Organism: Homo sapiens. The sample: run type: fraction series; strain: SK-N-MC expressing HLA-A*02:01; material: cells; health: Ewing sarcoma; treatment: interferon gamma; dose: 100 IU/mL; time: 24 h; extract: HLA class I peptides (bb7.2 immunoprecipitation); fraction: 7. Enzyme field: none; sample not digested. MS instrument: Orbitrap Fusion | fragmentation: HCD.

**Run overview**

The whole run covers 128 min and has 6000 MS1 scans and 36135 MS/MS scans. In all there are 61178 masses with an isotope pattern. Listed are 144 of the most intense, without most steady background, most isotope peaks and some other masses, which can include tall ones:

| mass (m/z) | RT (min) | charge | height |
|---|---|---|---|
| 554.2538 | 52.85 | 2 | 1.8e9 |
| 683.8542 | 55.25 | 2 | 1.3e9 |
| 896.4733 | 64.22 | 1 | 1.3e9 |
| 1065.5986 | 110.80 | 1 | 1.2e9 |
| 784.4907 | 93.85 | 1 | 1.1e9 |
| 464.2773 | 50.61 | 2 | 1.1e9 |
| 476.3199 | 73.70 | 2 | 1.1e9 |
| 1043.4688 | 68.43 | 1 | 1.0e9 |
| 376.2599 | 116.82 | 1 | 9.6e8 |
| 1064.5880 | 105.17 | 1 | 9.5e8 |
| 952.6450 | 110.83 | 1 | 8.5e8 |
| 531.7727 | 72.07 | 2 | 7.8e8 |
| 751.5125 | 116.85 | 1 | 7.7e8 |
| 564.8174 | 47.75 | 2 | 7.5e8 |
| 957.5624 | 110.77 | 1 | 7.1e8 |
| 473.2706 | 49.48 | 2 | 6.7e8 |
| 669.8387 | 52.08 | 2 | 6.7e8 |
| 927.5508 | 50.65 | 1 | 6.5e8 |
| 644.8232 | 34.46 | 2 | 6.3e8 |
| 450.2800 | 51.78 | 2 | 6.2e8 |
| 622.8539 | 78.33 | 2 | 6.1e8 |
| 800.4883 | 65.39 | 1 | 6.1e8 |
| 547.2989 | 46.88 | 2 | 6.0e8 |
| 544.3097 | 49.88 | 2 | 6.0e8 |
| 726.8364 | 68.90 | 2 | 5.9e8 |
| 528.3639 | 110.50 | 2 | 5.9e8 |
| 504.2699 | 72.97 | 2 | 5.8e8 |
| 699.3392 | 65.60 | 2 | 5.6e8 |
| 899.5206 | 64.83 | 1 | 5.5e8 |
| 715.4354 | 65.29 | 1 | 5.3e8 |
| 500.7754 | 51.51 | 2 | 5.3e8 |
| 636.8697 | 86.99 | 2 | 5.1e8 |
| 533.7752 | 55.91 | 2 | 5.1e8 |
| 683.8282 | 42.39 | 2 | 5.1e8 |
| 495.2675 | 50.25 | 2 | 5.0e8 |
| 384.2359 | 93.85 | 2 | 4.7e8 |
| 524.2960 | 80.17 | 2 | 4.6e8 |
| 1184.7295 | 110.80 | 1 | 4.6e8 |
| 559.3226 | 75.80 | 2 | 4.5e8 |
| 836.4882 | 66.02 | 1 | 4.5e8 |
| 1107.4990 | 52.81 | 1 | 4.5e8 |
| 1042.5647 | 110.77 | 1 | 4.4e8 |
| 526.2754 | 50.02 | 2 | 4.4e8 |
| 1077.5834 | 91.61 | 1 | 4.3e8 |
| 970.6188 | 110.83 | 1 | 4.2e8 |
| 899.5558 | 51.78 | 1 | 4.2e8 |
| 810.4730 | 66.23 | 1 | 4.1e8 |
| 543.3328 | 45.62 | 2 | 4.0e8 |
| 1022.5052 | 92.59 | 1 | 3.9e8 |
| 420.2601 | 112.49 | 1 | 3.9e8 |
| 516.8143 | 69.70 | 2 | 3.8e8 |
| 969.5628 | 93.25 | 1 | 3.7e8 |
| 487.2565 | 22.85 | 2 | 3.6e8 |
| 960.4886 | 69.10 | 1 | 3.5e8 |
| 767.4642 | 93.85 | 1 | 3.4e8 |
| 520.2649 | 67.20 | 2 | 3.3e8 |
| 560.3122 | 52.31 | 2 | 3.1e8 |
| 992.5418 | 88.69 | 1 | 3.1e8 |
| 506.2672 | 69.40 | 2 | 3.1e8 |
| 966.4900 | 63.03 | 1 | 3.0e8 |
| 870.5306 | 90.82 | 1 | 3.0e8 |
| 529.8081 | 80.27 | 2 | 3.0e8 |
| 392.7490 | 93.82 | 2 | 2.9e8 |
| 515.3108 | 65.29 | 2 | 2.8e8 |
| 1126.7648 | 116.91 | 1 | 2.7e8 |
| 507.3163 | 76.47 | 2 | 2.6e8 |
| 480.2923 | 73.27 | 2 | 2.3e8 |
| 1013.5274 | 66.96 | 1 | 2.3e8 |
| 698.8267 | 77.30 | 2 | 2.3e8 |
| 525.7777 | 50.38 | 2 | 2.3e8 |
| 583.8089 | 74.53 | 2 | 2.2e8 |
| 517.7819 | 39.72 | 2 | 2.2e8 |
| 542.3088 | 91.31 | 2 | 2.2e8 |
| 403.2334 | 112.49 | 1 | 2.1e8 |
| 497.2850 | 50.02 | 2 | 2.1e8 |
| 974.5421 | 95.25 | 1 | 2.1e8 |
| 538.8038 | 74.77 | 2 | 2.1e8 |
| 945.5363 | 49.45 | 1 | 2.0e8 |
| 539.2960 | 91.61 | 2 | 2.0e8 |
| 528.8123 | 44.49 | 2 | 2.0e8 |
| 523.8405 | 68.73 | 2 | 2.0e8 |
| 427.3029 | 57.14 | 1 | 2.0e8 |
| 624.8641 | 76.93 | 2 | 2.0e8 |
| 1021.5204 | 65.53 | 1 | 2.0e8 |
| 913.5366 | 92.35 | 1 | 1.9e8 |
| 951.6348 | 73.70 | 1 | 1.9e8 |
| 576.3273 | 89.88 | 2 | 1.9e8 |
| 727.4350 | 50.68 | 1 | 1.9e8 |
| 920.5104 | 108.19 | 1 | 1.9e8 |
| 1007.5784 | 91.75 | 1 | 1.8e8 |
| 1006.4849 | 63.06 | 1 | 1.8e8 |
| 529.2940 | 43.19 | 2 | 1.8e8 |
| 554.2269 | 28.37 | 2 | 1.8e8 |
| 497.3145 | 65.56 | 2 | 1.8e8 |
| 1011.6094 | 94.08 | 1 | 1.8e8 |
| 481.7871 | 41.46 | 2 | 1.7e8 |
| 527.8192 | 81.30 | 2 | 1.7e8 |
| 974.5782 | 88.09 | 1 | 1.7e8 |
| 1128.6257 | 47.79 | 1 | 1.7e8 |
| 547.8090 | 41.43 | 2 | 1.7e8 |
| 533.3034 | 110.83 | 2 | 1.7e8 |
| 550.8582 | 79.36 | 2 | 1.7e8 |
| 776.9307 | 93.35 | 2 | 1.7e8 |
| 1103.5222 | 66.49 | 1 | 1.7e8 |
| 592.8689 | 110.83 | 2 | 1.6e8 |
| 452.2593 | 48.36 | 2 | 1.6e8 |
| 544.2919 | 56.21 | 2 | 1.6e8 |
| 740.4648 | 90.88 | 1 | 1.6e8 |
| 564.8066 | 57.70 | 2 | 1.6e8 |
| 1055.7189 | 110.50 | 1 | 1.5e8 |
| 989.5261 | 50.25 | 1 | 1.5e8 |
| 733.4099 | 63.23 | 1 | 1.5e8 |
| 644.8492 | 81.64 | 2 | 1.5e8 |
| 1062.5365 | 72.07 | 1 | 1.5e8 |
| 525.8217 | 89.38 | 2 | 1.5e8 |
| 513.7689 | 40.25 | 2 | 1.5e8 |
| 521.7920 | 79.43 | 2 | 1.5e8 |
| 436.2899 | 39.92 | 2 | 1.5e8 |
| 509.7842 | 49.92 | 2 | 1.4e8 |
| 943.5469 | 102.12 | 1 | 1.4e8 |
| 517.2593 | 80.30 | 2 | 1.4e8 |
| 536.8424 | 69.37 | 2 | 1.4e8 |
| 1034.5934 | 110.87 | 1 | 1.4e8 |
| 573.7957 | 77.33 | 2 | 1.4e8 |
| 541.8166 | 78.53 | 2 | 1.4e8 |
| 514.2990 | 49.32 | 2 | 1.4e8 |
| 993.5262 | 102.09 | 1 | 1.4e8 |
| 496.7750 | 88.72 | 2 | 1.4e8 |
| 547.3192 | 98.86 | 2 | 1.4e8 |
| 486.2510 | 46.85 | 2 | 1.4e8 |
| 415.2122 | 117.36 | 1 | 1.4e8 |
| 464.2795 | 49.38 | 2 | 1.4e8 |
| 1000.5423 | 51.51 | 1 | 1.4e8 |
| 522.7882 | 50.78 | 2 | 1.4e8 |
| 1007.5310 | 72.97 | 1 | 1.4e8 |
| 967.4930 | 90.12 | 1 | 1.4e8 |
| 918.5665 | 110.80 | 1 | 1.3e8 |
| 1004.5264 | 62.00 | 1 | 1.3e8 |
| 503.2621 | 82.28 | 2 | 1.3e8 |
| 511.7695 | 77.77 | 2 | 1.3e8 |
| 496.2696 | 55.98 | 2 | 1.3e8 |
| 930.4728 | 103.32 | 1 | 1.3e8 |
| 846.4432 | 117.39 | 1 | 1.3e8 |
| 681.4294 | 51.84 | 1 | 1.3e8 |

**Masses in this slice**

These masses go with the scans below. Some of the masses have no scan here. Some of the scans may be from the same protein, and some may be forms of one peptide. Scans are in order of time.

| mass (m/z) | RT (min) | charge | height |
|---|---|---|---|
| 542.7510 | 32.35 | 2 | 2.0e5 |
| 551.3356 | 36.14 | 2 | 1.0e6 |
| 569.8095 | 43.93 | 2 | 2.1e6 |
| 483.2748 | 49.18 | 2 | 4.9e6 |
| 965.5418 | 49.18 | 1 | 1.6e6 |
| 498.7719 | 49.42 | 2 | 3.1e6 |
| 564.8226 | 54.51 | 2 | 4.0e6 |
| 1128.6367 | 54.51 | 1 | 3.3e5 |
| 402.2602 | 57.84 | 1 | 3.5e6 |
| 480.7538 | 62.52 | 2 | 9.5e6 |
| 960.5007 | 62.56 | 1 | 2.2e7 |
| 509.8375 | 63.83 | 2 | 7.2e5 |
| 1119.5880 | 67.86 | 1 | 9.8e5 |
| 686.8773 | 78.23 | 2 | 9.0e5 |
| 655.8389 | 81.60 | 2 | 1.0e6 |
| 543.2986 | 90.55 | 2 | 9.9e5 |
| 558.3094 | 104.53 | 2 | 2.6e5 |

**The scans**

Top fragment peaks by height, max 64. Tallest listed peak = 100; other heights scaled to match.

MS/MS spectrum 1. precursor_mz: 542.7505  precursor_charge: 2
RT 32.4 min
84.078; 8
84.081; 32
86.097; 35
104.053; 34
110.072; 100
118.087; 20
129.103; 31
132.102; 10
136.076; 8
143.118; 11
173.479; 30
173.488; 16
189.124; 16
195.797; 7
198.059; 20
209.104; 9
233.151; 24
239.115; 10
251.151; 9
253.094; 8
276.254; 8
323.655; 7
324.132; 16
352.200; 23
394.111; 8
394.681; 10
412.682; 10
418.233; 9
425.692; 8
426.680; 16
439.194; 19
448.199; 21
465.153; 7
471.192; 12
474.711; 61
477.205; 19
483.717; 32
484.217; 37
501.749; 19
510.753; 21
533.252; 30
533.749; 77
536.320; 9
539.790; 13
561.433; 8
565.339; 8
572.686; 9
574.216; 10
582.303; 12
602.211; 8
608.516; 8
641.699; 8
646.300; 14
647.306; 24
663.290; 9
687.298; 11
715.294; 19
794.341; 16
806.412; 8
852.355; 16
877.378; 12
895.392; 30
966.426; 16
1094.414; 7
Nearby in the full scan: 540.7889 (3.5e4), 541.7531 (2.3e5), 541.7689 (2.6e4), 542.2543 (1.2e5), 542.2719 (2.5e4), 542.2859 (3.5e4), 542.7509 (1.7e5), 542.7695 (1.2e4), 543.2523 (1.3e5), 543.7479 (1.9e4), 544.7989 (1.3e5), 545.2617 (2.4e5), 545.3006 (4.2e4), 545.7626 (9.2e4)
Rank 1: M(+15.99)MDHALHTI
Confidence in the match: uncertain
Not ruled out: MM(+15.99)DHALHTI (uncertain)
Same sequence; the site is what is uncertain.
Source protein: Amyloid-beta A4 precursor protein-binding family A member 3 (APBA3, O96018)
Fragment matches for the first candidate:
84.078; 8 [?]
84.081; 32 [?]
86.097; 35 [imm L/I]
104.053; 34 [imm M]
110.072; 100 [imm H]
118.087; 20 [?]
129.103; 31 [?]
132.102; 10 [y(1)]
136.076; 8 [?]
143.118; 11 [?]
173.479; 30 [?]
173.488; 16 [?]
189.124; 16 [?]
195.797; 7 [?]
198.059; 20 [?]
209.104; 9 [?]
233.151; 24 [y(2)]
239.115; 10 [?]
251.151; 9 [?]
253.094; 8 [?]
276.254; 8 [?]
323.655; 7 [?]
324.132; 16 [int. DHA]
352.200; 23 [y(3)-H2O]
394.111; 8 [b(3)]
394.681; 10 [?]
412.682; 10 [?]
418.233; 9 [?]
425.692; 8 [?]
426.680; 16 [b(7)^2]
439.194; 19 [?]
448.199; 21 [?]
465.153; 7 [?]
471.192; 12 [?]
474.711; 61 [?]
477.205; 19 [b(8)^2]
483.717; 32 [?]
484.217; 37 [?]
501.749; 19 [?]
510.753; 21 [prec-CH4SO^2]
533.252; 30 [?]
533.749; 77 [prec-H2O^2]
536.320; 9 [y(5)-H2O]
539.790; 13 [?]
561.433; 8 [?]
565.339; 8 [?]
572.686; 9 [?]
574.216; 10 [a(5)]
582.303; 12 [?]
602.211; 8 [b(5)]
608.516; 8 [?]
641.699; 8 [?]
646.300; 14 [?]
647.306; 24 [?]
663.290; 9 [?]
687.298; 11 [a(6)]
715.294; 19 [b(6)]
794.341; 16 [?]
806.412; 8 [y(7)]
852.355; 16 [b(7)]
877.378; 12 [?]
895.392; 30 [?]
966.426; 16 [?]
1094.414; 7 [?]

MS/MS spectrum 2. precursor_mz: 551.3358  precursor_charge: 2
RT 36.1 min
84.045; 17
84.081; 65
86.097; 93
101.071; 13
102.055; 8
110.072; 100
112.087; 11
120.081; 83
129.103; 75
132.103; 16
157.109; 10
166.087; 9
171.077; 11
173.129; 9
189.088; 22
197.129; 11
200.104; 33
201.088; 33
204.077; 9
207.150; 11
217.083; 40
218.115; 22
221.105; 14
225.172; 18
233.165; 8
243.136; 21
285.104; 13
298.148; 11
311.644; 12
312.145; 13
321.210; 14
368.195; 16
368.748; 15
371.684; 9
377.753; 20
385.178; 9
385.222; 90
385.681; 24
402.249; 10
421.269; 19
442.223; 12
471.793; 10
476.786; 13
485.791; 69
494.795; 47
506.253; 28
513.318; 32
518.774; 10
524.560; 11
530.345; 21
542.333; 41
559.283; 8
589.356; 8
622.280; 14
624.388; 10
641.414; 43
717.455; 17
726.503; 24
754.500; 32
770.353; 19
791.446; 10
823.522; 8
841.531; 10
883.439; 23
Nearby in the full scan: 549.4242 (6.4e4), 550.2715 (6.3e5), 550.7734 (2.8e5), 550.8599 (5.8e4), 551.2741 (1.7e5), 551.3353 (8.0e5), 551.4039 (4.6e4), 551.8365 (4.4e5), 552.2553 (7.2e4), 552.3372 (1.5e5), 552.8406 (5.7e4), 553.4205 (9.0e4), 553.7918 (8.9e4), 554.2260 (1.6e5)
Rank 1: RLDKKLSEL
Confidence in the match: secure
Source protein: DNA-binding protein SMUBP-2 (IGHMBP2, P38935)
Fragment matches:
84.045; 17 [imm E-H2O]
84.081; 65 [imm K-NH3]
86.097; 93 [imm L/I]
101.071; 13 [?]
102.055; 8 [imm E]
110.072; 100 [?]
112.087; 11 [imm R-NH3]
120.081; 83 [?]
129.103; 75 [?]
132.103; 16 [y(1)]
157.109; 10 [?]
166.087; 9 [?]
171.077; 11 [?]
173.129; 9 [?]
189.088; 22 [?]
197.129; 11 [?]
200.104; 33 [?]
201.088; 33 [?]
204.077; 9 [?]
207.150; 11 [?]
217.083; 40 [?]
218.115; 22 [?]
221.105; 14 [?]
225.172; 18 [?]
233.165; 8 [?]
243.136; 21 [y(2)-H2O]
285.104; 13 [?]
298.148; 11 [?]
311.644; 12 [?]
312.145; 13 [?]
321.210; 14 [b(5)^2]
368.195; 16 [b(3)-NH3]
368.748; 15 [b(6)-H2O^2]
371.684; 9 [?]
377.753; 20 [b(6)^2]
385.178; 9 [?]
385.222; 90 [b(3)]
385.681; 24 [?]
402.249; 10 [?]
421.269; 19 [b(7)^2]
442.223; 12 [?]
471.793; 10 [?]
476.786; 13 [b(8)-H2O^2]
485.791; 69 [b(8)^2]
494.795; 47 [?]
506.253; 28 [?]
513.318; 32 [b(4)]
518.774; 10 [?]
524.560; 11 [?]
530.345; 21 [?]
542.333; 41 [prec-H2O^2]
559.283; 8 [?]
589.356; 8 [y(5)]
622.280; 14 [?]
624.388; 10 [b(5)-NH3]
641.414; 43 [b(5)]
717.455; 17 [y(6)]
726.503; 24 [a(6)]
754.500; 32 [b(6)]
770.353; 19 [?]
791.446; 10 [?]
823.522; 8 [b(7)-H2O]
841.531; 10 [b(7)]
883.439; 23 [?]

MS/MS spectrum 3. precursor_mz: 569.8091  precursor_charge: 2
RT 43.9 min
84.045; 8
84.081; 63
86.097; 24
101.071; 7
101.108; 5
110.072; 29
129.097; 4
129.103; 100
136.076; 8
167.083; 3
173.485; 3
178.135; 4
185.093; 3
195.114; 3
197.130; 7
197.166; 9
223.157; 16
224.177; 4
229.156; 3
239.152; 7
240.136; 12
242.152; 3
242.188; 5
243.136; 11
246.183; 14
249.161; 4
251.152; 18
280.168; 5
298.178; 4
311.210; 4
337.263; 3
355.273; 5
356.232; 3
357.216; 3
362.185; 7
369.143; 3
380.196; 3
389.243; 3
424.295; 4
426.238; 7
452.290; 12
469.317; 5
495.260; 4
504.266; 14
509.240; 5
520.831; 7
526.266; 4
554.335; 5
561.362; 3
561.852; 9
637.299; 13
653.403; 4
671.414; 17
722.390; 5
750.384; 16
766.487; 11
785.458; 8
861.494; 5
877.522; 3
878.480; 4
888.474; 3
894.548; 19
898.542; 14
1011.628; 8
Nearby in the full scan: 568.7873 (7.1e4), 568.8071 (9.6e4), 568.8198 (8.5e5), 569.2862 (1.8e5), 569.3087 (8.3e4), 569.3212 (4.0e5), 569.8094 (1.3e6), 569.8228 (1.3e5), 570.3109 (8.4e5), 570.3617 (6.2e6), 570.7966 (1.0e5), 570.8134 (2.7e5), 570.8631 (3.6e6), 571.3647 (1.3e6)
Rank 1: HLEEQLKEI
Confidence in the match: secure
Source protein: Structural maintenance of chromosomes protein 5 (SMC5, Q8IY18)
Fragment matches:
84.045; 8 [imm E-H2O]
84.081; 63 [imm K-NH3]
86.097; 24 [imm L/I]
101.071; 7 [imm Q]
101.108; 5 [imm K]
110.072; 29 [imm H]
129.097; 4 [?]
129.103; 100 [?]
136.076; 8 [?]
167.083; 3 [?]
173.485; 3 [?]
178.135; 4 [?]
185.093; 3 [?]
195.114; 3 [?]
197.130; 7 [?]
197.166; 9 [?]
223.157; 16 [a(2)]
224.177; 4 [?]
229.156; 3 [?]
239.152; 7 [?]
240.136; 12 [?]
242.152; 3 [?]
242.188; 5 [?]
243.136; 11 [y(2)-H2O]
246.183; 14 [?]
249.161; 4 [?]
251.152; 18 [b(2)]
280.168; 5 [?]
298.178; 4 [?]
311.210; 4 [?]
337.263; 3 [?]
355.273; 5 [?]
356.232; 3 [?]
357.216; 3 [?]
362.185; 7 [b(3)-H2O]
369.143; 3 [?]
380.196; 3 [b(3)]
389.243; 3 [y(3)]
424.295; 4 [?]
426.238; 7 [?]
452.290; 12 [?]
469.317; 5 [?]
495.260; 4 [b(8)-H2O^2]
504.266; 14 [b(8)^2]
509.240; 5 [b(4)]
520.831; 7 [?]
526.266; 4 [?]
554.335; 5 [?]
561.362; 3 [?]
561.852; 9 [?]
637.299; 13 [b(5)]
653.403; 4 [?]
671.414; 17 [?]
722.390; 5 [a(6)]
750.384; 16 [b(6)]
766.487; 11 [?]
785.458; 8 [?]
861.494; 5 [?]
877.522; 3 [?]
878.480; 4 [b(7)]
888.474; 3 [y(7)]
894.548; 19 [?]
898.542; 14 [?]
1011.628; 8 [?]
Probable co-eluting peptide: KLLNPSLQKV (2+, m/z 570.36): 242.188 b(2), 246.183 y(2), 355.273 b(3), 469.317 b(4), 653.403 b(6), 671.414 y(6), 766.487 b(7), 785.458 y(7), 894.548 b(8), 898.542 y(8), 1011.628 y(9)

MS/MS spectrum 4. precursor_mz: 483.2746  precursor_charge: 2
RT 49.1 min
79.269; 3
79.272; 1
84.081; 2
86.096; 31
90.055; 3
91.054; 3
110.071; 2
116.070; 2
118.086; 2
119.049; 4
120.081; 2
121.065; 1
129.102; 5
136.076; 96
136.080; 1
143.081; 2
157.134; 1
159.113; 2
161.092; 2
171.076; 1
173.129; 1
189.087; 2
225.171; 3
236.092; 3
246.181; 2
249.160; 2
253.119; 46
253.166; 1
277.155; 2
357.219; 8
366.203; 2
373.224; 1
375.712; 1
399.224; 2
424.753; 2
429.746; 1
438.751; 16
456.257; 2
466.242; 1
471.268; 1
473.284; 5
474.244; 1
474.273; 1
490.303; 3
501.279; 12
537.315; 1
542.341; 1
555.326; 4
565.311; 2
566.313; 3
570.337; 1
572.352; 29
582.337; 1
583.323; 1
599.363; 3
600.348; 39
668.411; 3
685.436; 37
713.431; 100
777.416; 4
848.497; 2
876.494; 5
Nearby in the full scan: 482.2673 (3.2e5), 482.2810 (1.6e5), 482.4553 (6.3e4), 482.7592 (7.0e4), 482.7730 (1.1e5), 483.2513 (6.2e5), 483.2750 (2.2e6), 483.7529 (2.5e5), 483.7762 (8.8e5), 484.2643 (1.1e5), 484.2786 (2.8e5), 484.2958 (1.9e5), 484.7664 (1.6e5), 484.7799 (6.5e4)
Rank 1: RLGSSVIYA
Confidence in the match: secure
Source protein: DNA polymerase epsilon catalytic subunit A (POLE, Q07864)
Fragment matches:
79.269; 3 [?]
79.272; 1 [?]
84.081; 2 [?]
86.096; 31 [imm L/I]
90.055; 3 [y(1)]
91.054; 3 [?]
110.071; 2 [?]
116.070; 2 [?]
118.086; 2 [?]
119.049; 4 [?]
120.081; 2 [?]
121.065; 1 [?]
129.102; 5 [?]
136.076; 96 [imm Y]
136.080; 1 [?]
143.081; 2 [?]
157.134; 1 [?]
159.113; 2 [?]
161.092; 2 [?]
171.076; 1 [?]
173.129; 1 [?]
189.087; 2 [?]
225.171; 3 [?]
236.092; 3 [?]
246.181; 2 [?]
249.160; 2 [int. IY-CO]
253.119; 46 [y(2)]
253.166; 1 [b(2)-NH3]
277.155; 2 [int. IY]
357.219; 8 [b(7)^2]
366.203; 2 [y(3)]
373.224; 1 [?]
375.712; 1 [?]
399.224; 2 [?]
424.753; 2 [?]
429.746; 1 [b(8)-H2O^2]
438.751; 16 [b(8)^2]
456.257; 2 [?]
466.242; 1 [?]
471.268; 1 [?]
473.284; 5 [a(5)]
474.244; 1 [?]
474.273; 1 [prec-H2O^2]
490.303; 3 [?]
501.279; 12 [b(5)]
537.315; 1 [?]
542.341; 1 [?]
555.326; 4 [?]
565.311; 2 [?]
566.313; 3 [?]
570.337; 1 [?]
572.352; 29 [a(6)]
582.337; 1 [b(6)-H2O]
583.323; 1 [b(6)-NH3]
599.363; 3 [?]
600.348; 39 [b(6)]
668.411; 3 [?]
685.436; 37 [a(7)]
713.431; 100 [b(7)]
777.416; 4 [?]
848.497; 2 [a(8)]
876.494; 5 [b(8)]

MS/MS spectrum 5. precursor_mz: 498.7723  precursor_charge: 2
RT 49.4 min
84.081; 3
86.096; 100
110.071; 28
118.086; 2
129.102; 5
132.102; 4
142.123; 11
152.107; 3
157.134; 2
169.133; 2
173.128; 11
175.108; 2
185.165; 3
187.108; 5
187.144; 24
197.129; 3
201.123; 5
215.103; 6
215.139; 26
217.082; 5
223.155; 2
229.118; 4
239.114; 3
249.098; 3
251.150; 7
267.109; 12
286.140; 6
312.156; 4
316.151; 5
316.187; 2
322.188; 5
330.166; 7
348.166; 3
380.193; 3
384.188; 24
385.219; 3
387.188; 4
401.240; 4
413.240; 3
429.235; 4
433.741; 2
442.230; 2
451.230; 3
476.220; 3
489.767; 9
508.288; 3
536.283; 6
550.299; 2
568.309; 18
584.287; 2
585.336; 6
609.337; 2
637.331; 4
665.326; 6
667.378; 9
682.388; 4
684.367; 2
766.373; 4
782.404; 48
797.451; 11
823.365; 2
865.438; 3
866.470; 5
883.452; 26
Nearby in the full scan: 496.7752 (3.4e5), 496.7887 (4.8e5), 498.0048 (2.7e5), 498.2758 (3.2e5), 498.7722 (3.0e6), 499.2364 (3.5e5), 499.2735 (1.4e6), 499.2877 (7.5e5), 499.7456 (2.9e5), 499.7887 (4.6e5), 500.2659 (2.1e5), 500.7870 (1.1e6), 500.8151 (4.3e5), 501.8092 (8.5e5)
Rank 1: ITDVALHEV
Confidence in the match: secure
Source protein: Translation initiation factor eIF2B subunit gamma (EIF2B3, Q9NR50)
Fragment matches:
84.081; 3 [?]
86.096; 100 [imm L/I]
110.071; 28 [imm H]
118.086; 2 [y(1)]
129.102; 5 [?]
132.102; 4 [?]
142.123; 11 [?]
152.107; 3 [?]
157.134; 2 [?]
169.133; 2 [?]
173.128; 11 [?]
175.108; 2 [?]
185.165; 3 [?]
187.108; 5 [int. DV-CO]
187.144; 24 [a(2)]
197.129; 3 [b(2)-H2O]
201.123; 5 [?]
215.103; 6 [int. DV]
215.139; 26 [b(2)]
217.082; 5 [int. TD]
223.155; 2 [int. LH-CO]
229.118; 4 [y(2)-H2O]
239.114; 3 [int. HE-CO]
249.098; 3 [int. HE-H2O]
251.150; 7 [int. LH]
267.109; 12 [int. HE]
286.140; 6 [int. DVA]
312.156; 4 [b(3)-H2O]
316.151; 5 [int. TDV]
316.187; 2 [?]
322.188; 5 [int. ALH]
330.166; 7 [b(3)]
348.166; 3 [?]
380.193; 3 [int. LHE]
384.188; 24 [y(3)]
385.219; 3 [?]
387.188; 4 [int. TDVA]
401.240; 4 [a(4)]
413.240; 3 [?]
429.235; 4 [b(4)]
433.741; 2 [?]
442.230; 2 [y(8)^2]
451.230; 3 [int. ALHE]
476.220; 3 [?]
489.767; 9 [prec-H2O^2]
508.288; 3 [?]
536.283; 6 [?]
550.299; 2 [y(5)-H2O]
568.309; 18 [y(5)]
584.287; 2 [?]
585.336; 6 [?]
609.337; 2 [?]
637.331; 4 [?]
665.326; 6 [?]
667.378; 9 [y(6)]
682.388; 4 [?]
684.367; 2 [?]
766.373; 4 [?]
782.404; 48 [y(7)]
797.451; 11 [?]
823.365; 2 [?]
865.438; 3 [y(8)-H2O]
866.470; 5 [?]
883.452; 26 [y(8)]
Probable co-eluting peptide: TVIRDPPSI (2+, m/z 499.29): 132.102 y(1), 201.123 b(2), 316.187 y(3), 413.240 y(4), 585.336 b(5), 682.388 b(6), 684.367 y(6), 797.451 y(7), 866.470 b(8)

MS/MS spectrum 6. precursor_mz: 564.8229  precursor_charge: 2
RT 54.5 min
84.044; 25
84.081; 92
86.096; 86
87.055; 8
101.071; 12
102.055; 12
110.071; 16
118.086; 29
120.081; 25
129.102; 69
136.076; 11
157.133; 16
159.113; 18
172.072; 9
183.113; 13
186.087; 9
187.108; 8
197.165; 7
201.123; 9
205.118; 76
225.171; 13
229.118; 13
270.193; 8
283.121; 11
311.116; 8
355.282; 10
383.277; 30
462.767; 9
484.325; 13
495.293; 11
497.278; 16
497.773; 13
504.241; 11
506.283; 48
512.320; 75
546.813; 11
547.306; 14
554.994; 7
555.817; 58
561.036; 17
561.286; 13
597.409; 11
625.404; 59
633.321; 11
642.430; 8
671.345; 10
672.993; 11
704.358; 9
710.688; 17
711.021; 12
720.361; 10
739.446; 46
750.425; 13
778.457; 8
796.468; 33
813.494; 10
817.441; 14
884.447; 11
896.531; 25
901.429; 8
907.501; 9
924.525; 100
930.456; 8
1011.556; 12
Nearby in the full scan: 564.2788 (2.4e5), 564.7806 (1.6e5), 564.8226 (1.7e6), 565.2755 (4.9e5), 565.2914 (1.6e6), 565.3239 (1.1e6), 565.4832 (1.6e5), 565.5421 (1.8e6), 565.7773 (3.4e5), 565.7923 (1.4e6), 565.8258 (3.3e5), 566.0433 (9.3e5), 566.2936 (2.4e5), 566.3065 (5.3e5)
Rank 1: RIIEINGQSV
Confidence in the match: secure
Source protein: Amyloid-beta A4 precursor protein-binding family A member 3 (APBA3, O96018) (or a close relative)
Fragment matches:
84.044; 25 [imm E-H2O]
84.081; 92 [?]
86.096; 86 [imm L/I]
87.055; 8 [imm N]
101.071; 12 [imm Q]
102.055; 12 [imm E]
110.071; 16 [?]
118.086; 29 [y(1)]
120.081; 25 [?]
129.102; 69 [?]
136.076; 11 [?]
157.133; 16 [?]
159.113; 18 [?]
172.072; 9 [int. NG]
183.113; 13 [?]
186.087; 9 [int. GQ]
187.108; 8 [y(2)-H2O]
197.165; 7 [?]
201.123; 9 [?]
205.118; 76 [y(2)]
225.171; 13 [?]
229.118; 13 [?]
270.193; 8 [b(2)]
283.121; 11 [?]
311.116; 8 [?]
355.282; 10 [a(3)]
383.277; 30 [b(3)]
462.767; 9 [b(8)^2]
484.325; 13 [a(4)]
495.293; 11 [b(4)-NH3]
497.278; 16 [b(9)-H2O^2]
497.773; 13 [b(9)-NH3^2]
504.241; 11 [y(5)]
506.283; 48 [b(9)^2]
512.320; 75 [b(4)]
546.813; 11 [?]
547.306; 14 [?]
554.994; 7 [?]
555.817; 58 [prec-H2O^2]
561.036; 17 [?]
561.286; 13 [?]
597.409; 11 [a(5)]
625.404; 59 [b(5)]
633.321; 11 [?]
642.430; 8 [?]
671.345; 10 [?]
672.993; 11 [?]
704.358; 9 [?]
710.688; 17 [?]
711.021; 12 [?]
720.361; 10 [?]
739.446; 46 [b(6)]
750.425; 13 [?]
778.457; 8 [b(7)-H2O]
796.468; 33 [b(7)]
813.494; 10 [?]
817.441; 14 [?]
884.447; 11 [?]
896.531; 25 [a(8)]
901.429; 8 [?]
907.501; 9 [b(8)-NH3]
924.525; 100 [b(8)]
930.456; 8 [?]
1011.556; 12 [b(9)]

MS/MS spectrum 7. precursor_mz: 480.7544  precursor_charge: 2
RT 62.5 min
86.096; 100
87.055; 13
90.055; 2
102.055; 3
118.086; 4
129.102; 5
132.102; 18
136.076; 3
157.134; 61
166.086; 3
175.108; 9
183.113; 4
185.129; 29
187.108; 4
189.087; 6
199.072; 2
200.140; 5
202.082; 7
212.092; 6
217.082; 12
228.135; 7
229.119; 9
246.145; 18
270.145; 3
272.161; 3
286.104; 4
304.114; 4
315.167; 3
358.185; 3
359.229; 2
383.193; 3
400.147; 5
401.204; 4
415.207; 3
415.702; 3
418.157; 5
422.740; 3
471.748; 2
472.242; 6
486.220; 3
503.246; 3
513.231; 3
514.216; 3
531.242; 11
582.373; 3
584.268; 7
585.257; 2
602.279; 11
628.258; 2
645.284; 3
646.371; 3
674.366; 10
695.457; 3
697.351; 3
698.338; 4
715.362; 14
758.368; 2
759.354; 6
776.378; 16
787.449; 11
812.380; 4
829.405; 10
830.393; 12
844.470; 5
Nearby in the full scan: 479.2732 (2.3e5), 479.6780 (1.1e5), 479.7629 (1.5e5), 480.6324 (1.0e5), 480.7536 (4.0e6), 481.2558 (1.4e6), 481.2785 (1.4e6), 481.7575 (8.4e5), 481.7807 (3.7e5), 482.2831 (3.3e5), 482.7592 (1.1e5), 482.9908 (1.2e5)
Rank 1: AISESNINL
Confidence in the match: secure
Source protein: Transketolase (TKT, P29401)
Fragment matches:
86.096; 100 [imm L/I]
87.055; 13 [imm N]
90.055; 2 [?]
102.055; 3 [imm E]
118.086; 4 [?]
129.102; 5 [?]
132.102; 18 [y(1)]
136.076; 3 [?]
157.134; 61 [a(2)]
166.086; 3 [?]
175.108; 9 [?]
183.113; 4 [?]
185.129; 29 [b(2)]
187.108; 4 [?]
189.087; 6 [int. SE-CO]
199.072; 2 [int. SE-H2O]
200.140; 5 [?]
202.082; 7 [int. SN]
212.092; 6 [?]
217.082; 12 [int. SE]
228.135; 7 [y(2)-H2O]
229.119; 9 [y(2)-NH3]
246.145; 18 [y(2)]
270.145; 3 [?]
272.161; 3 [b(3)]
286.104; 4 [int. SES-H2O]
304.114; 4 [int. SES]
315.167; 3 [int. SNI]
358.185; 3 [?]
359.229; 2 [y(3)]
383.193; 3 [b(4)-H2O]
400.147; 5 [?]
401.204; 4 [b(4)]
415.207; 3 [?]
415.702; 3 [?]
418.157; 5 [int. SESN]
422.740; 3 [?]
471.748; 2 [prec-H2O^2]
472.242; 6 [prec-NH3^2]
486.220; 3 [?]
503.246; 3 [?]
513.231; 3 [?]
514.216; 3 [?]
531.242; 11 [?]
582.373; 3 [?]
584.268; 7 [b(6)-H2O]
585.257; 2 [b(6)-NH3]
602.279; 11 [b(6)]
628.258; 2 [?]
645.284; 3 [?]
646.371; 3 [?]
674.366; 10 [?]
695.457; 3 [?]
697.351; 3 [b(7)-H2O]
698.338; 4 [b(7)-NH3]
715.362; 14 [b(7)]
758.368; 2 [y(7)-H2O]
759.354; 6 [y(7)-NH3]
776.378; 16 [y(7)]
787.449; 11 [?]
812.380; 4 [b(8)-NH3]
829.405; 10 [b(8)]
830.393; 12 [?]
844.470; 5 [?]

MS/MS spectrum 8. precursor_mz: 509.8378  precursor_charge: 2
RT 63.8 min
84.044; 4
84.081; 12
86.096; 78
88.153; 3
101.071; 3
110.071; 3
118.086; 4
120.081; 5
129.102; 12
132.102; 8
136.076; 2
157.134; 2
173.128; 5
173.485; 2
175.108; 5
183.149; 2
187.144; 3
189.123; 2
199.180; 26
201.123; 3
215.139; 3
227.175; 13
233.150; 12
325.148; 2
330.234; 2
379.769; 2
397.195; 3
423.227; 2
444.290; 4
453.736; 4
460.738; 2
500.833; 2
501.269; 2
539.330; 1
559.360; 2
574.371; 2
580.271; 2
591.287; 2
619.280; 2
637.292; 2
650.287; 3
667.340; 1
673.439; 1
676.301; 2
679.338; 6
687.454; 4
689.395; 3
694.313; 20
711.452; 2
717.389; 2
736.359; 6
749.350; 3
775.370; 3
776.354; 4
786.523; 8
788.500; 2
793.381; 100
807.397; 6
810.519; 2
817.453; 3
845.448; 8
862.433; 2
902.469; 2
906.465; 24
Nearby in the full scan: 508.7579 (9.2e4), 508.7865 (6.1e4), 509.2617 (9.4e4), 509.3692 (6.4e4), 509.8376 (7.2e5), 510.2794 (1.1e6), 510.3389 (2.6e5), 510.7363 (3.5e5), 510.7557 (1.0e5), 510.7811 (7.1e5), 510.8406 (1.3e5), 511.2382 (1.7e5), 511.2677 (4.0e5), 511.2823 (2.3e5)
Rank 1: KVKAFIVTL
Confidence in the match: secure
Source protein: RecQ-mediated genome instability protein 1 (RMI1, Q9H9A7)
Fragment matches:
84.044; 4 [?]
84.081; 12 [imm K-NH3]
86.096; 78 [imm L/I]
88.153; 3 [?]
101.071; 3 [?]
110.071; 3 [?]
118.086; 4 [?]
120.081; 5 [imm F]
129.102; 12 [?]
132.102; 8 [y(1)]
136.076; 2 [?]
157.134; 2 [?]
173.128; 5 [?]
173.485; 2 [?]
175.108; 5 [?]
183.149; 2 [?]
187.144; 3 [?]
189.123; 2 [?]
199.180; 26 [?]
201.123; 3 [?]
215.139; 3 [y(2)-H2O]
227.175; 13 [?]
233.150; 12 [y(2)]
325.148; 2 [?]
330.234; 2 [?]
379.769; 2 [?]
397.195; 3 [?]
423.227; 2 [?]
444.290; 4 [b(8)^2]
453.736; 4 [?]
460.738; 2 [?]
500.833; 2 [prec-H2O^2]
501.269; 2 [?]
539.330; 1 [?]
559.360; 2 [?]
574.371; 2 [b(5)]
580.271; 2 [?]
591.287; 2 [?]
619.280; 2 [?]
637.292; 2 [?]
650.287; 3 [?]
667.340; 1 [?]
673.439; 1 [?]
676.301; 2 [?]
679.338; 6 [?]
687.454; 4 [b(6)]
689.395; 3 [?]
694.313; 20 [?]
711.452; 2 [?]
717.389; 2 [?]
736.359; 6 [?]
749.350; 3 [?]
775.370; 3 [?]
776.354; 4 [?]
786.523; 8 [b(7)]
788.500; 2 [?]
793.381; 100 [?]
807.397; 6 [?]
810.519; 2 [?]
817.453; 3 [?]
845.448; 8 [?]
862.433; 2 [?]
902.469; 2 [?]
906.465; 24 [?]

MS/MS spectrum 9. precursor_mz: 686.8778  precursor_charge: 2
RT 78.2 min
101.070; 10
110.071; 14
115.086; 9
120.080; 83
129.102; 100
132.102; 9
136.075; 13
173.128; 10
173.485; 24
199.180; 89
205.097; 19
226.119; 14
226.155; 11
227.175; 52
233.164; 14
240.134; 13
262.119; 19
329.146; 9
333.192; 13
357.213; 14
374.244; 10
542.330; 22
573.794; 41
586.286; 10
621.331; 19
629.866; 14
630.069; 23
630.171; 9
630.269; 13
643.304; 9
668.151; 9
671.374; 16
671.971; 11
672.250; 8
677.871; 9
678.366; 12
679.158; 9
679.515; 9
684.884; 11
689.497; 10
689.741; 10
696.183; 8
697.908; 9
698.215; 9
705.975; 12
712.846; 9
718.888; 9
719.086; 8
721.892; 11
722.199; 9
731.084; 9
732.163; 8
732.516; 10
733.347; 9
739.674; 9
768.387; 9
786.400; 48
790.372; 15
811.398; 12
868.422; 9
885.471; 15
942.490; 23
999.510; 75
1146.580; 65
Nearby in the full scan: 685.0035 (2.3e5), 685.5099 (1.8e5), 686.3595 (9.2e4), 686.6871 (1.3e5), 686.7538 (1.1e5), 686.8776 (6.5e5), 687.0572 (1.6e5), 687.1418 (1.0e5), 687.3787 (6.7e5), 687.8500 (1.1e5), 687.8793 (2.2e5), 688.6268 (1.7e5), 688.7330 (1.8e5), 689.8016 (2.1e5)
Rank 1: LLFGGVDEKGPQL
Confidence in the match: secure
Source protein: Proteasome subunit alpha type-5 (PSMA5, P28066)
Fragment matches:
101.070; 10 [imm Q]
110.071; 14 [?]
115.086; 9 [?]
120.080; 83 [imm F]
129.102; 100 [?]
132.102; 9 [y(1)]
136.075; 13 [?]
173.128; 10 [?]
173.485; 24 [?]
199.180; 89 [a(2)]
205.097; 19 [int. FG]
226.119; 14 [int. PQ]
226.155; 11 [?]
227.175; 52 [b(2)]
233.164; 14 [?]
240.134; 13 [?]
262.119; 19 [int. FGG]
329.146; 9 [int. GGVD]
333.192; 13 [?]
357.213; 14 [y(3)]
374.244; 10 [b(3)]
542.330; 22 [y(5)]
573.794; 41 [y(11)^2]
586.286; 10 [?]
621.331; 19 [b(12)^2]
629.866; 14 [?]
630.069; 23 [?]
630.171; 9 [?]
630.269; 13 [?]
643.304; 9 [?]
668.151; 9 [?]
671.374; 16 [y(6)]
671.971; 11 [?]
672.250; 8 [?]
677.871; 9 [prec-H2O^2]
678.366; 12 [prec-NH3^2]
679.158; 9 [?]
679.515; 9 [?]
684.884; 11 [?]
689.497; 10 [?]
689.741; 10 [?]
696.183; 8 [?]
697.908; 9 [?]
698.215; 9 [?]
705.975; 12 [?]
712.846; 9 [?]
718.888; 9 [?]
719.086; 8 [?]
721.892; 11 [?]
722.199; 9 [?]
731.084; 9 [?]
732.163; 8 [?]
732.516; 10 [?]
733.347; 9 [?]
739.674; 9 [?]
768.387; 9 [y(7)-H2O]
786.400; 48 [y(7)]
790.372; 15 [?]
811.398; 12 [?]
868.422; 9 [?]
885.471; 15 [y(8)]
942.490; 23 [y(9)]
999.510; 75 [y(10)]
1146.580; 65 [y(11)]

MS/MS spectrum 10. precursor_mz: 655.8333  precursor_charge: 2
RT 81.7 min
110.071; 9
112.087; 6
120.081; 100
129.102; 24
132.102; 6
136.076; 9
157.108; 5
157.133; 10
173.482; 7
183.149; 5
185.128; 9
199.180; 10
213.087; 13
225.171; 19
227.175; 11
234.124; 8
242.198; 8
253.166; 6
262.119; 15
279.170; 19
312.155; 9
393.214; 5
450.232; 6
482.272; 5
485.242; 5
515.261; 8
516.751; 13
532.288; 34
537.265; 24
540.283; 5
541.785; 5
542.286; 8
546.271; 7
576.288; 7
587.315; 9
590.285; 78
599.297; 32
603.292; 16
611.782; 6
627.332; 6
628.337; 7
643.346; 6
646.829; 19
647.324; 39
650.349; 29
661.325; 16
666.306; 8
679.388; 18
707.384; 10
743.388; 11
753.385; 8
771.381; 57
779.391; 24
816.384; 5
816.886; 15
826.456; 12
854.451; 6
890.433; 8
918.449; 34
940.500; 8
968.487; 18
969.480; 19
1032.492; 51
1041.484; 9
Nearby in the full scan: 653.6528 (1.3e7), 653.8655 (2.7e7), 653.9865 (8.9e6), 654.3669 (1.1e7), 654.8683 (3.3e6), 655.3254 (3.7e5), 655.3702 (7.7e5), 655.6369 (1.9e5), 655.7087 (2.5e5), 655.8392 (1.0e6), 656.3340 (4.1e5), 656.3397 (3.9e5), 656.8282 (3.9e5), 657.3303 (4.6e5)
Rank 1: RIM(+15.99)EGPAFNFL
Confidence in the match: secure
Source protein: Pyruvate dehydrogenase E1 component subunit beta, mitochondrial (PDHB, P11177)
Fragment matches:
110.071; 9 [?]
112.087; 6 [imm R-NH3]
120.081; 100 [imm F]
129.102; 24 [?]
132.102; 6 [y(1)]
136.076; 9 [?]
157.108; 5 [?]
157.133; 10 [?]
173.482; 7 [?]
183.149; 5 [?]
185.128; 9 [?]
199.180; 10 [?]
213.087; 13 [?]
225.171; 19 [?]
227.175; 11 [?]
234.124; 8 [int. FN-CO]
242.198; 8 [a(2)]
253.166; 6 [b(2)-NH3]
262.119; 15 [int. FN]
279.170; 19 [y(2)]
312.155; 9 [?]
393.214; 5 [y(3)]
450.232; 6 [?]
482.272; 5 [b(4)-CH4SO]
485.242; 5 [?]
515.261; 8 [?]
516.751; 13 [b(9)^2]
532.288; 34 [?]
537.265; 24 [?]
540.283; 5 [y(4)]
541.785; 5 [?]
542.286; 8 [?]
546.271; 7 [b(4)]
576.288; 7 [?]
587.315; 9 [?]
590.285; 78 [b(10)^2]
599.297; 32 [?]
603.292; 16 [b(5)]
611.782; 6 [?]
627.332; 6 [?]
628.337; 7 [?]
643.346; 6 [?]
646.829; 19 [prec-H2O^2]
647.324; 39 [prec-NH3^2]
650.349; 29 [?]
661.325; 16 [?]
666.306; 8 [?]
679.388; 18 [?]
707.384; 10 [b(7)-CH4SO]
743.388; 11 [a(7)]
753.385; 8 [?]
771.381; 57 [b(7)]
779.391; 24 [?]
816.384; 5 [?]
816.886; 15 [?]
826.456; 12 [?]
854.451; 6 [b(8)-CH4SO]
890.433; 8 [?]
918.449; 34 [b(8)]
940.500; 8 [?]
968.487; 18 [?]
969.480; 19 [?]
1032.492; 51 [b(9)]
1041.484; 9 [?]

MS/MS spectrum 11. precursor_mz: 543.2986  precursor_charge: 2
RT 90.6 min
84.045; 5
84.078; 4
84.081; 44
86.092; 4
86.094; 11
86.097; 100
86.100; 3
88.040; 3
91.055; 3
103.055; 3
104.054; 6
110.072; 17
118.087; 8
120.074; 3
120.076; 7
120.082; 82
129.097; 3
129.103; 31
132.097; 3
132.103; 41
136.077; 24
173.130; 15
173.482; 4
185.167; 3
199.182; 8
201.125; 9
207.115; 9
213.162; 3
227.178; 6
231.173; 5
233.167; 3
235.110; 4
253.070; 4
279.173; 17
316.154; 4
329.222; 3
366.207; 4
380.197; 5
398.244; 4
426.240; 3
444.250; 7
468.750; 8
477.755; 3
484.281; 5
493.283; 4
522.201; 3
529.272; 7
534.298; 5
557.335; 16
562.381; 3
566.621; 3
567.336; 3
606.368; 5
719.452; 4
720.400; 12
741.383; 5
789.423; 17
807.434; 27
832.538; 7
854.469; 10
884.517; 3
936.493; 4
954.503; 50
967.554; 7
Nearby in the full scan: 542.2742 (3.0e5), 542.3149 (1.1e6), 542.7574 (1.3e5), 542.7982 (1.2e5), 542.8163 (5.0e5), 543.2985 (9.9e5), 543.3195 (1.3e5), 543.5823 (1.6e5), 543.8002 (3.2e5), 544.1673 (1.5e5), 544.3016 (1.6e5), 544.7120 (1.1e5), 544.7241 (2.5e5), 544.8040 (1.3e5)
Rank 1: KSLDIYSFI
Confidence in the match: secure
Source protein: Translation initiation factor eIF2B subunit gamma (EIF2B3, Q9NR50)
Fragment matches:
84.045; 5 [?]
84.078; 4 [?]
84.081; 44 [imm K-NH3]
86.092; 4 [?]
86.094; 11 [?]
86.097; 100 [imm L/I]
86.100; 3 [?]
88.040; 3 [imm D]
91.055; 3 [?]
103.055; 3 [?]
104.054; 6 [?]
110.072; 17 [?]
118.087; 8 [?]
120.074; 3 [?]
120.076; 7 [?]
120.082; 82 [imm F]
129.097; 3 [?]
129.103; 31 [?]
132.097; 3 [?]
132.103; 41 [y(1)]
136.077; 24 [imm Y]
173.130; 15 [int. SL-CO]
173.482; 4 [?]
185.167; 3 [?]
199.182; 8 [?]
201.125; 9 [int. SL]
207.115; 9 [int. SF-CO]
213.162; 3 [?]
227.178; 6 [?]
231.173; 5 [?]
233.167; 3 [?]
235.110; 4 [int. SF]
253.070; 4 [?]
279.173; 17 [y(2)]
316.154; 4 [int. SLD]
329.222; 3 [b(3)]
366.207; 4 [y(3)]
380.197; 5 [?]
398.244; 4 [?]
426.240; 3 [b(4)-H2O]
444.250; 7 [b(4)]
468.750; 8 [b(8)-H2O^2]
477.755; 3 [b(8)^2]
484.281; 5 [?]
493.283; 4 [?]
522.201; 3 [?]
529.272; 7 [y(4)]
534.298; 5 [prec-H2O^2]
557.335; 16 [b(5)]
562.381; 3 [?]
566.621; 3 [?]
567.336; 3 [?]
606.368; 5 [?]
719.452; 4 [?]
720.400; 12 [b(6)]
741.383; 5 [?]
789.423; 17 [b(7)-H2O]
807.434; 27 [b(7)]
832.538; 7 [?]
854.469; 10 [?]
884.517; 3 [?]
936.493; 4 [b(8)-H2O]
954.503; 50 [b(8)]
967.554; 7 [?]

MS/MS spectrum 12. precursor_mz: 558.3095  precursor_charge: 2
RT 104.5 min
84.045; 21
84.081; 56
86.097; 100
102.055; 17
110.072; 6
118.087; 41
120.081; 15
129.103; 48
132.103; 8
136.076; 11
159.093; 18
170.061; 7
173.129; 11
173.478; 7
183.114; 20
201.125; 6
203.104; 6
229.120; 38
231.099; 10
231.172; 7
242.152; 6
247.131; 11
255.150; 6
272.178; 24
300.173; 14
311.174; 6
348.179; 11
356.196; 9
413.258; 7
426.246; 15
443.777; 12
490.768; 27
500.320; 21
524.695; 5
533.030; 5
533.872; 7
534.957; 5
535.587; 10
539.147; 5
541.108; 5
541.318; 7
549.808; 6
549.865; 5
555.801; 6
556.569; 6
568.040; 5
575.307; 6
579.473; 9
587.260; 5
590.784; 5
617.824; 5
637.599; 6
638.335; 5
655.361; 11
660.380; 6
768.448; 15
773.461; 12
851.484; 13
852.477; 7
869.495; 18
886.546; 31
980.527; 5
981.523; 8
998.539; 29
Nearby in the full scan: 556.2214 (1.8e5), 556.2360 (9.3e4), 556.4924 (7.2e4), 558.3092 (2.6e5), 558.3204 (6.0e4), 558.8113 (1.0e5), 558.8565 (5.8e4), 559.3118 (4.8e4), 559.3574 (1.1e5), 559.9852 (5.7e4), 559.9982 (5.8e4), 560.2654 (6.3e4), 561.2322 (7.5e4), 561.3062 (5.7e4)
Rank 1: WILQNLTEV
Confidence in the match: secure
Source protein: Glycerol kinase 5 (GK5, Q6ZS86)
Fragment matches:
84.045; 21 [imm E-H2O]
84.081; 56 [?]
86.097; 100 [imm L/I]
102.055; 17 [imm E]
110.072; 6 [?]
118.087; 41 [y(1)]
120.081; 15 [?]
129.103; 48 [?]
132.103; 8 [?]
136.076; 11 [?]
159.093; 18 [imm W]
170.061; 7 [?]
173.129; 11 [?]
173.478; 7 [?]
183.114; 20 [?]
201.125; 6 [?]
203.104; 6 [int. TE-CO]
229.120; 38 [y(2)-H2O]
231.099; 10 [int. TE]
231.172; 7 [?]
242.152; 6 [int. LQ]
247.131; 11 [y(2)]
255.150; 6 [?]
272.178; 24 [a(2)]
300.173; 14 [b(2)]
311.174; 6 [?]
348.179; 11 [y(3)]
356.196; 9 [int. LQN]
413.258; 7 [b(3)]
426.246; 15 [?]
443.777; 12 [?]
490.768; 27 [?]
500.320; 21 [?]
524.695; 5 [?]
533.030; 5 [?]
533.872; 7 [?]
534.957; 5 [?]
535.587; 10 [?]
539.147; 5 [?]
541.108; 5 [?]
541.318; 7 [b(4)]
549.808; 6 [?]
549.865; 5 [?]
555.801; 6 [?]
556.569; 6 [?]
568.040; 5 [?]
575.307; 6 [y(5)]
579.473; 9 [?]
587.260; 5 [?]
590.784; 5 [?]
617.824; 5 [?]
637.599; 6 [?]
638.335; 5 [b(5)-NH3]
655.361; 11 [b(5)]
660.380; 6 [?]
768.448; 15 [b(6)]
773.461; 12 [?]
851.484; 13 [b(7)-H2O]
852.477; 7 [?]
869.495; 18 [b(7)]
886.546; 31 [?]
980.527; 5 [b(8)-H2O]
981.523; 8 [?]
998.539; 29 [b(8)]

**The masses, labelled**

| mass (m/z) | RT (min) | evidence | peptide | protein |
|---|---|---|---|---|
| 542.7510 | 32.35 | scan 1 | M(+15.99)MDHALHTI (site uncertain) | APBA3 |
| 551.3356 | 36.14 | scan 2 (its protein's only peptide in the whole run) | RLDKKLSEL | IGHMBP2 (rests on one peptide) |
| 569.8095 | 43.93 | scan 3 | HLEEQLKEI | SMC5 |
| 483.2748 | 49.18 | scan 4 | RLGSSVIYA | POLE |
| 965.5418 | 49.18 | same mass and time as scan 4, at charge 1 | RLGSSVIYA | POLE |
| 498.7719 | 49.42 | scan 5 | ITDVALHEV | EIF2B3 |
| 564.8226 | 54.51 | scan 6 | RIIEINGQSV | APBA3 (or a close relative) |
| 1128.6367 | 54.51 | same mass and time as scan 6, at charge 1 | RIIEINGQSV | APBA3 (or a close relative) |
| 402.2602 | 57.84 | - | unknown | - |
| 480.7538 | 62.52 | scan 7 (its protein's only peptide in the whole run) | AISESNINL | TKT (rests on one peptide) |
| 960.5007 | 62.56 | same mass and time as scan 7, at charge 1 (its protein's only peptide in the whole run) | AISESNINL | TKT (rests on one peptide) |
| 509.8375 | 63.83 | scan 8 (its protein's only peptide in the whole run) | KVKAFIVTL | RMI1 (rests on one peptide) |
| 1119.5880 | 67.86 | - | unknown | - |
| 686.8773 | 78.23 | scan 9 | LLFGGVDEKGPQL | PSMA5 |
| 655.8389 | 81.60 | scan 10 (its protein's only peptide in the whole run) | RIM(+15.99)EGPAFNFL | PDHB (rests on one peptide) |
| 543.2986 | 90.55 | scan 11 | KSLDIYSFI | EIF2B3 |
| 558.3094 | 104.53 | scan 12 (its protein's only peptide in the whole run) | WILQNLTEV | GK5 (rests on one peptide) |

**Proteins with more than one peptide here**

- Scans 1 and 6: 2 peptides of Amyloid-beta A4 precursor protein-binding family A member 3 (APBA3, O96018). These scans cover residues 286-294 and 525-534 of its 575 residues. 1 of the peptides could also come from a close relative.
- Scans 5 and 11: 2 peptides of Translation initiation factor eIF2B subunit gamma (EIF2B3, Q9NR50). These scans cover residues 109-117 and 259-267 of its 452 residues.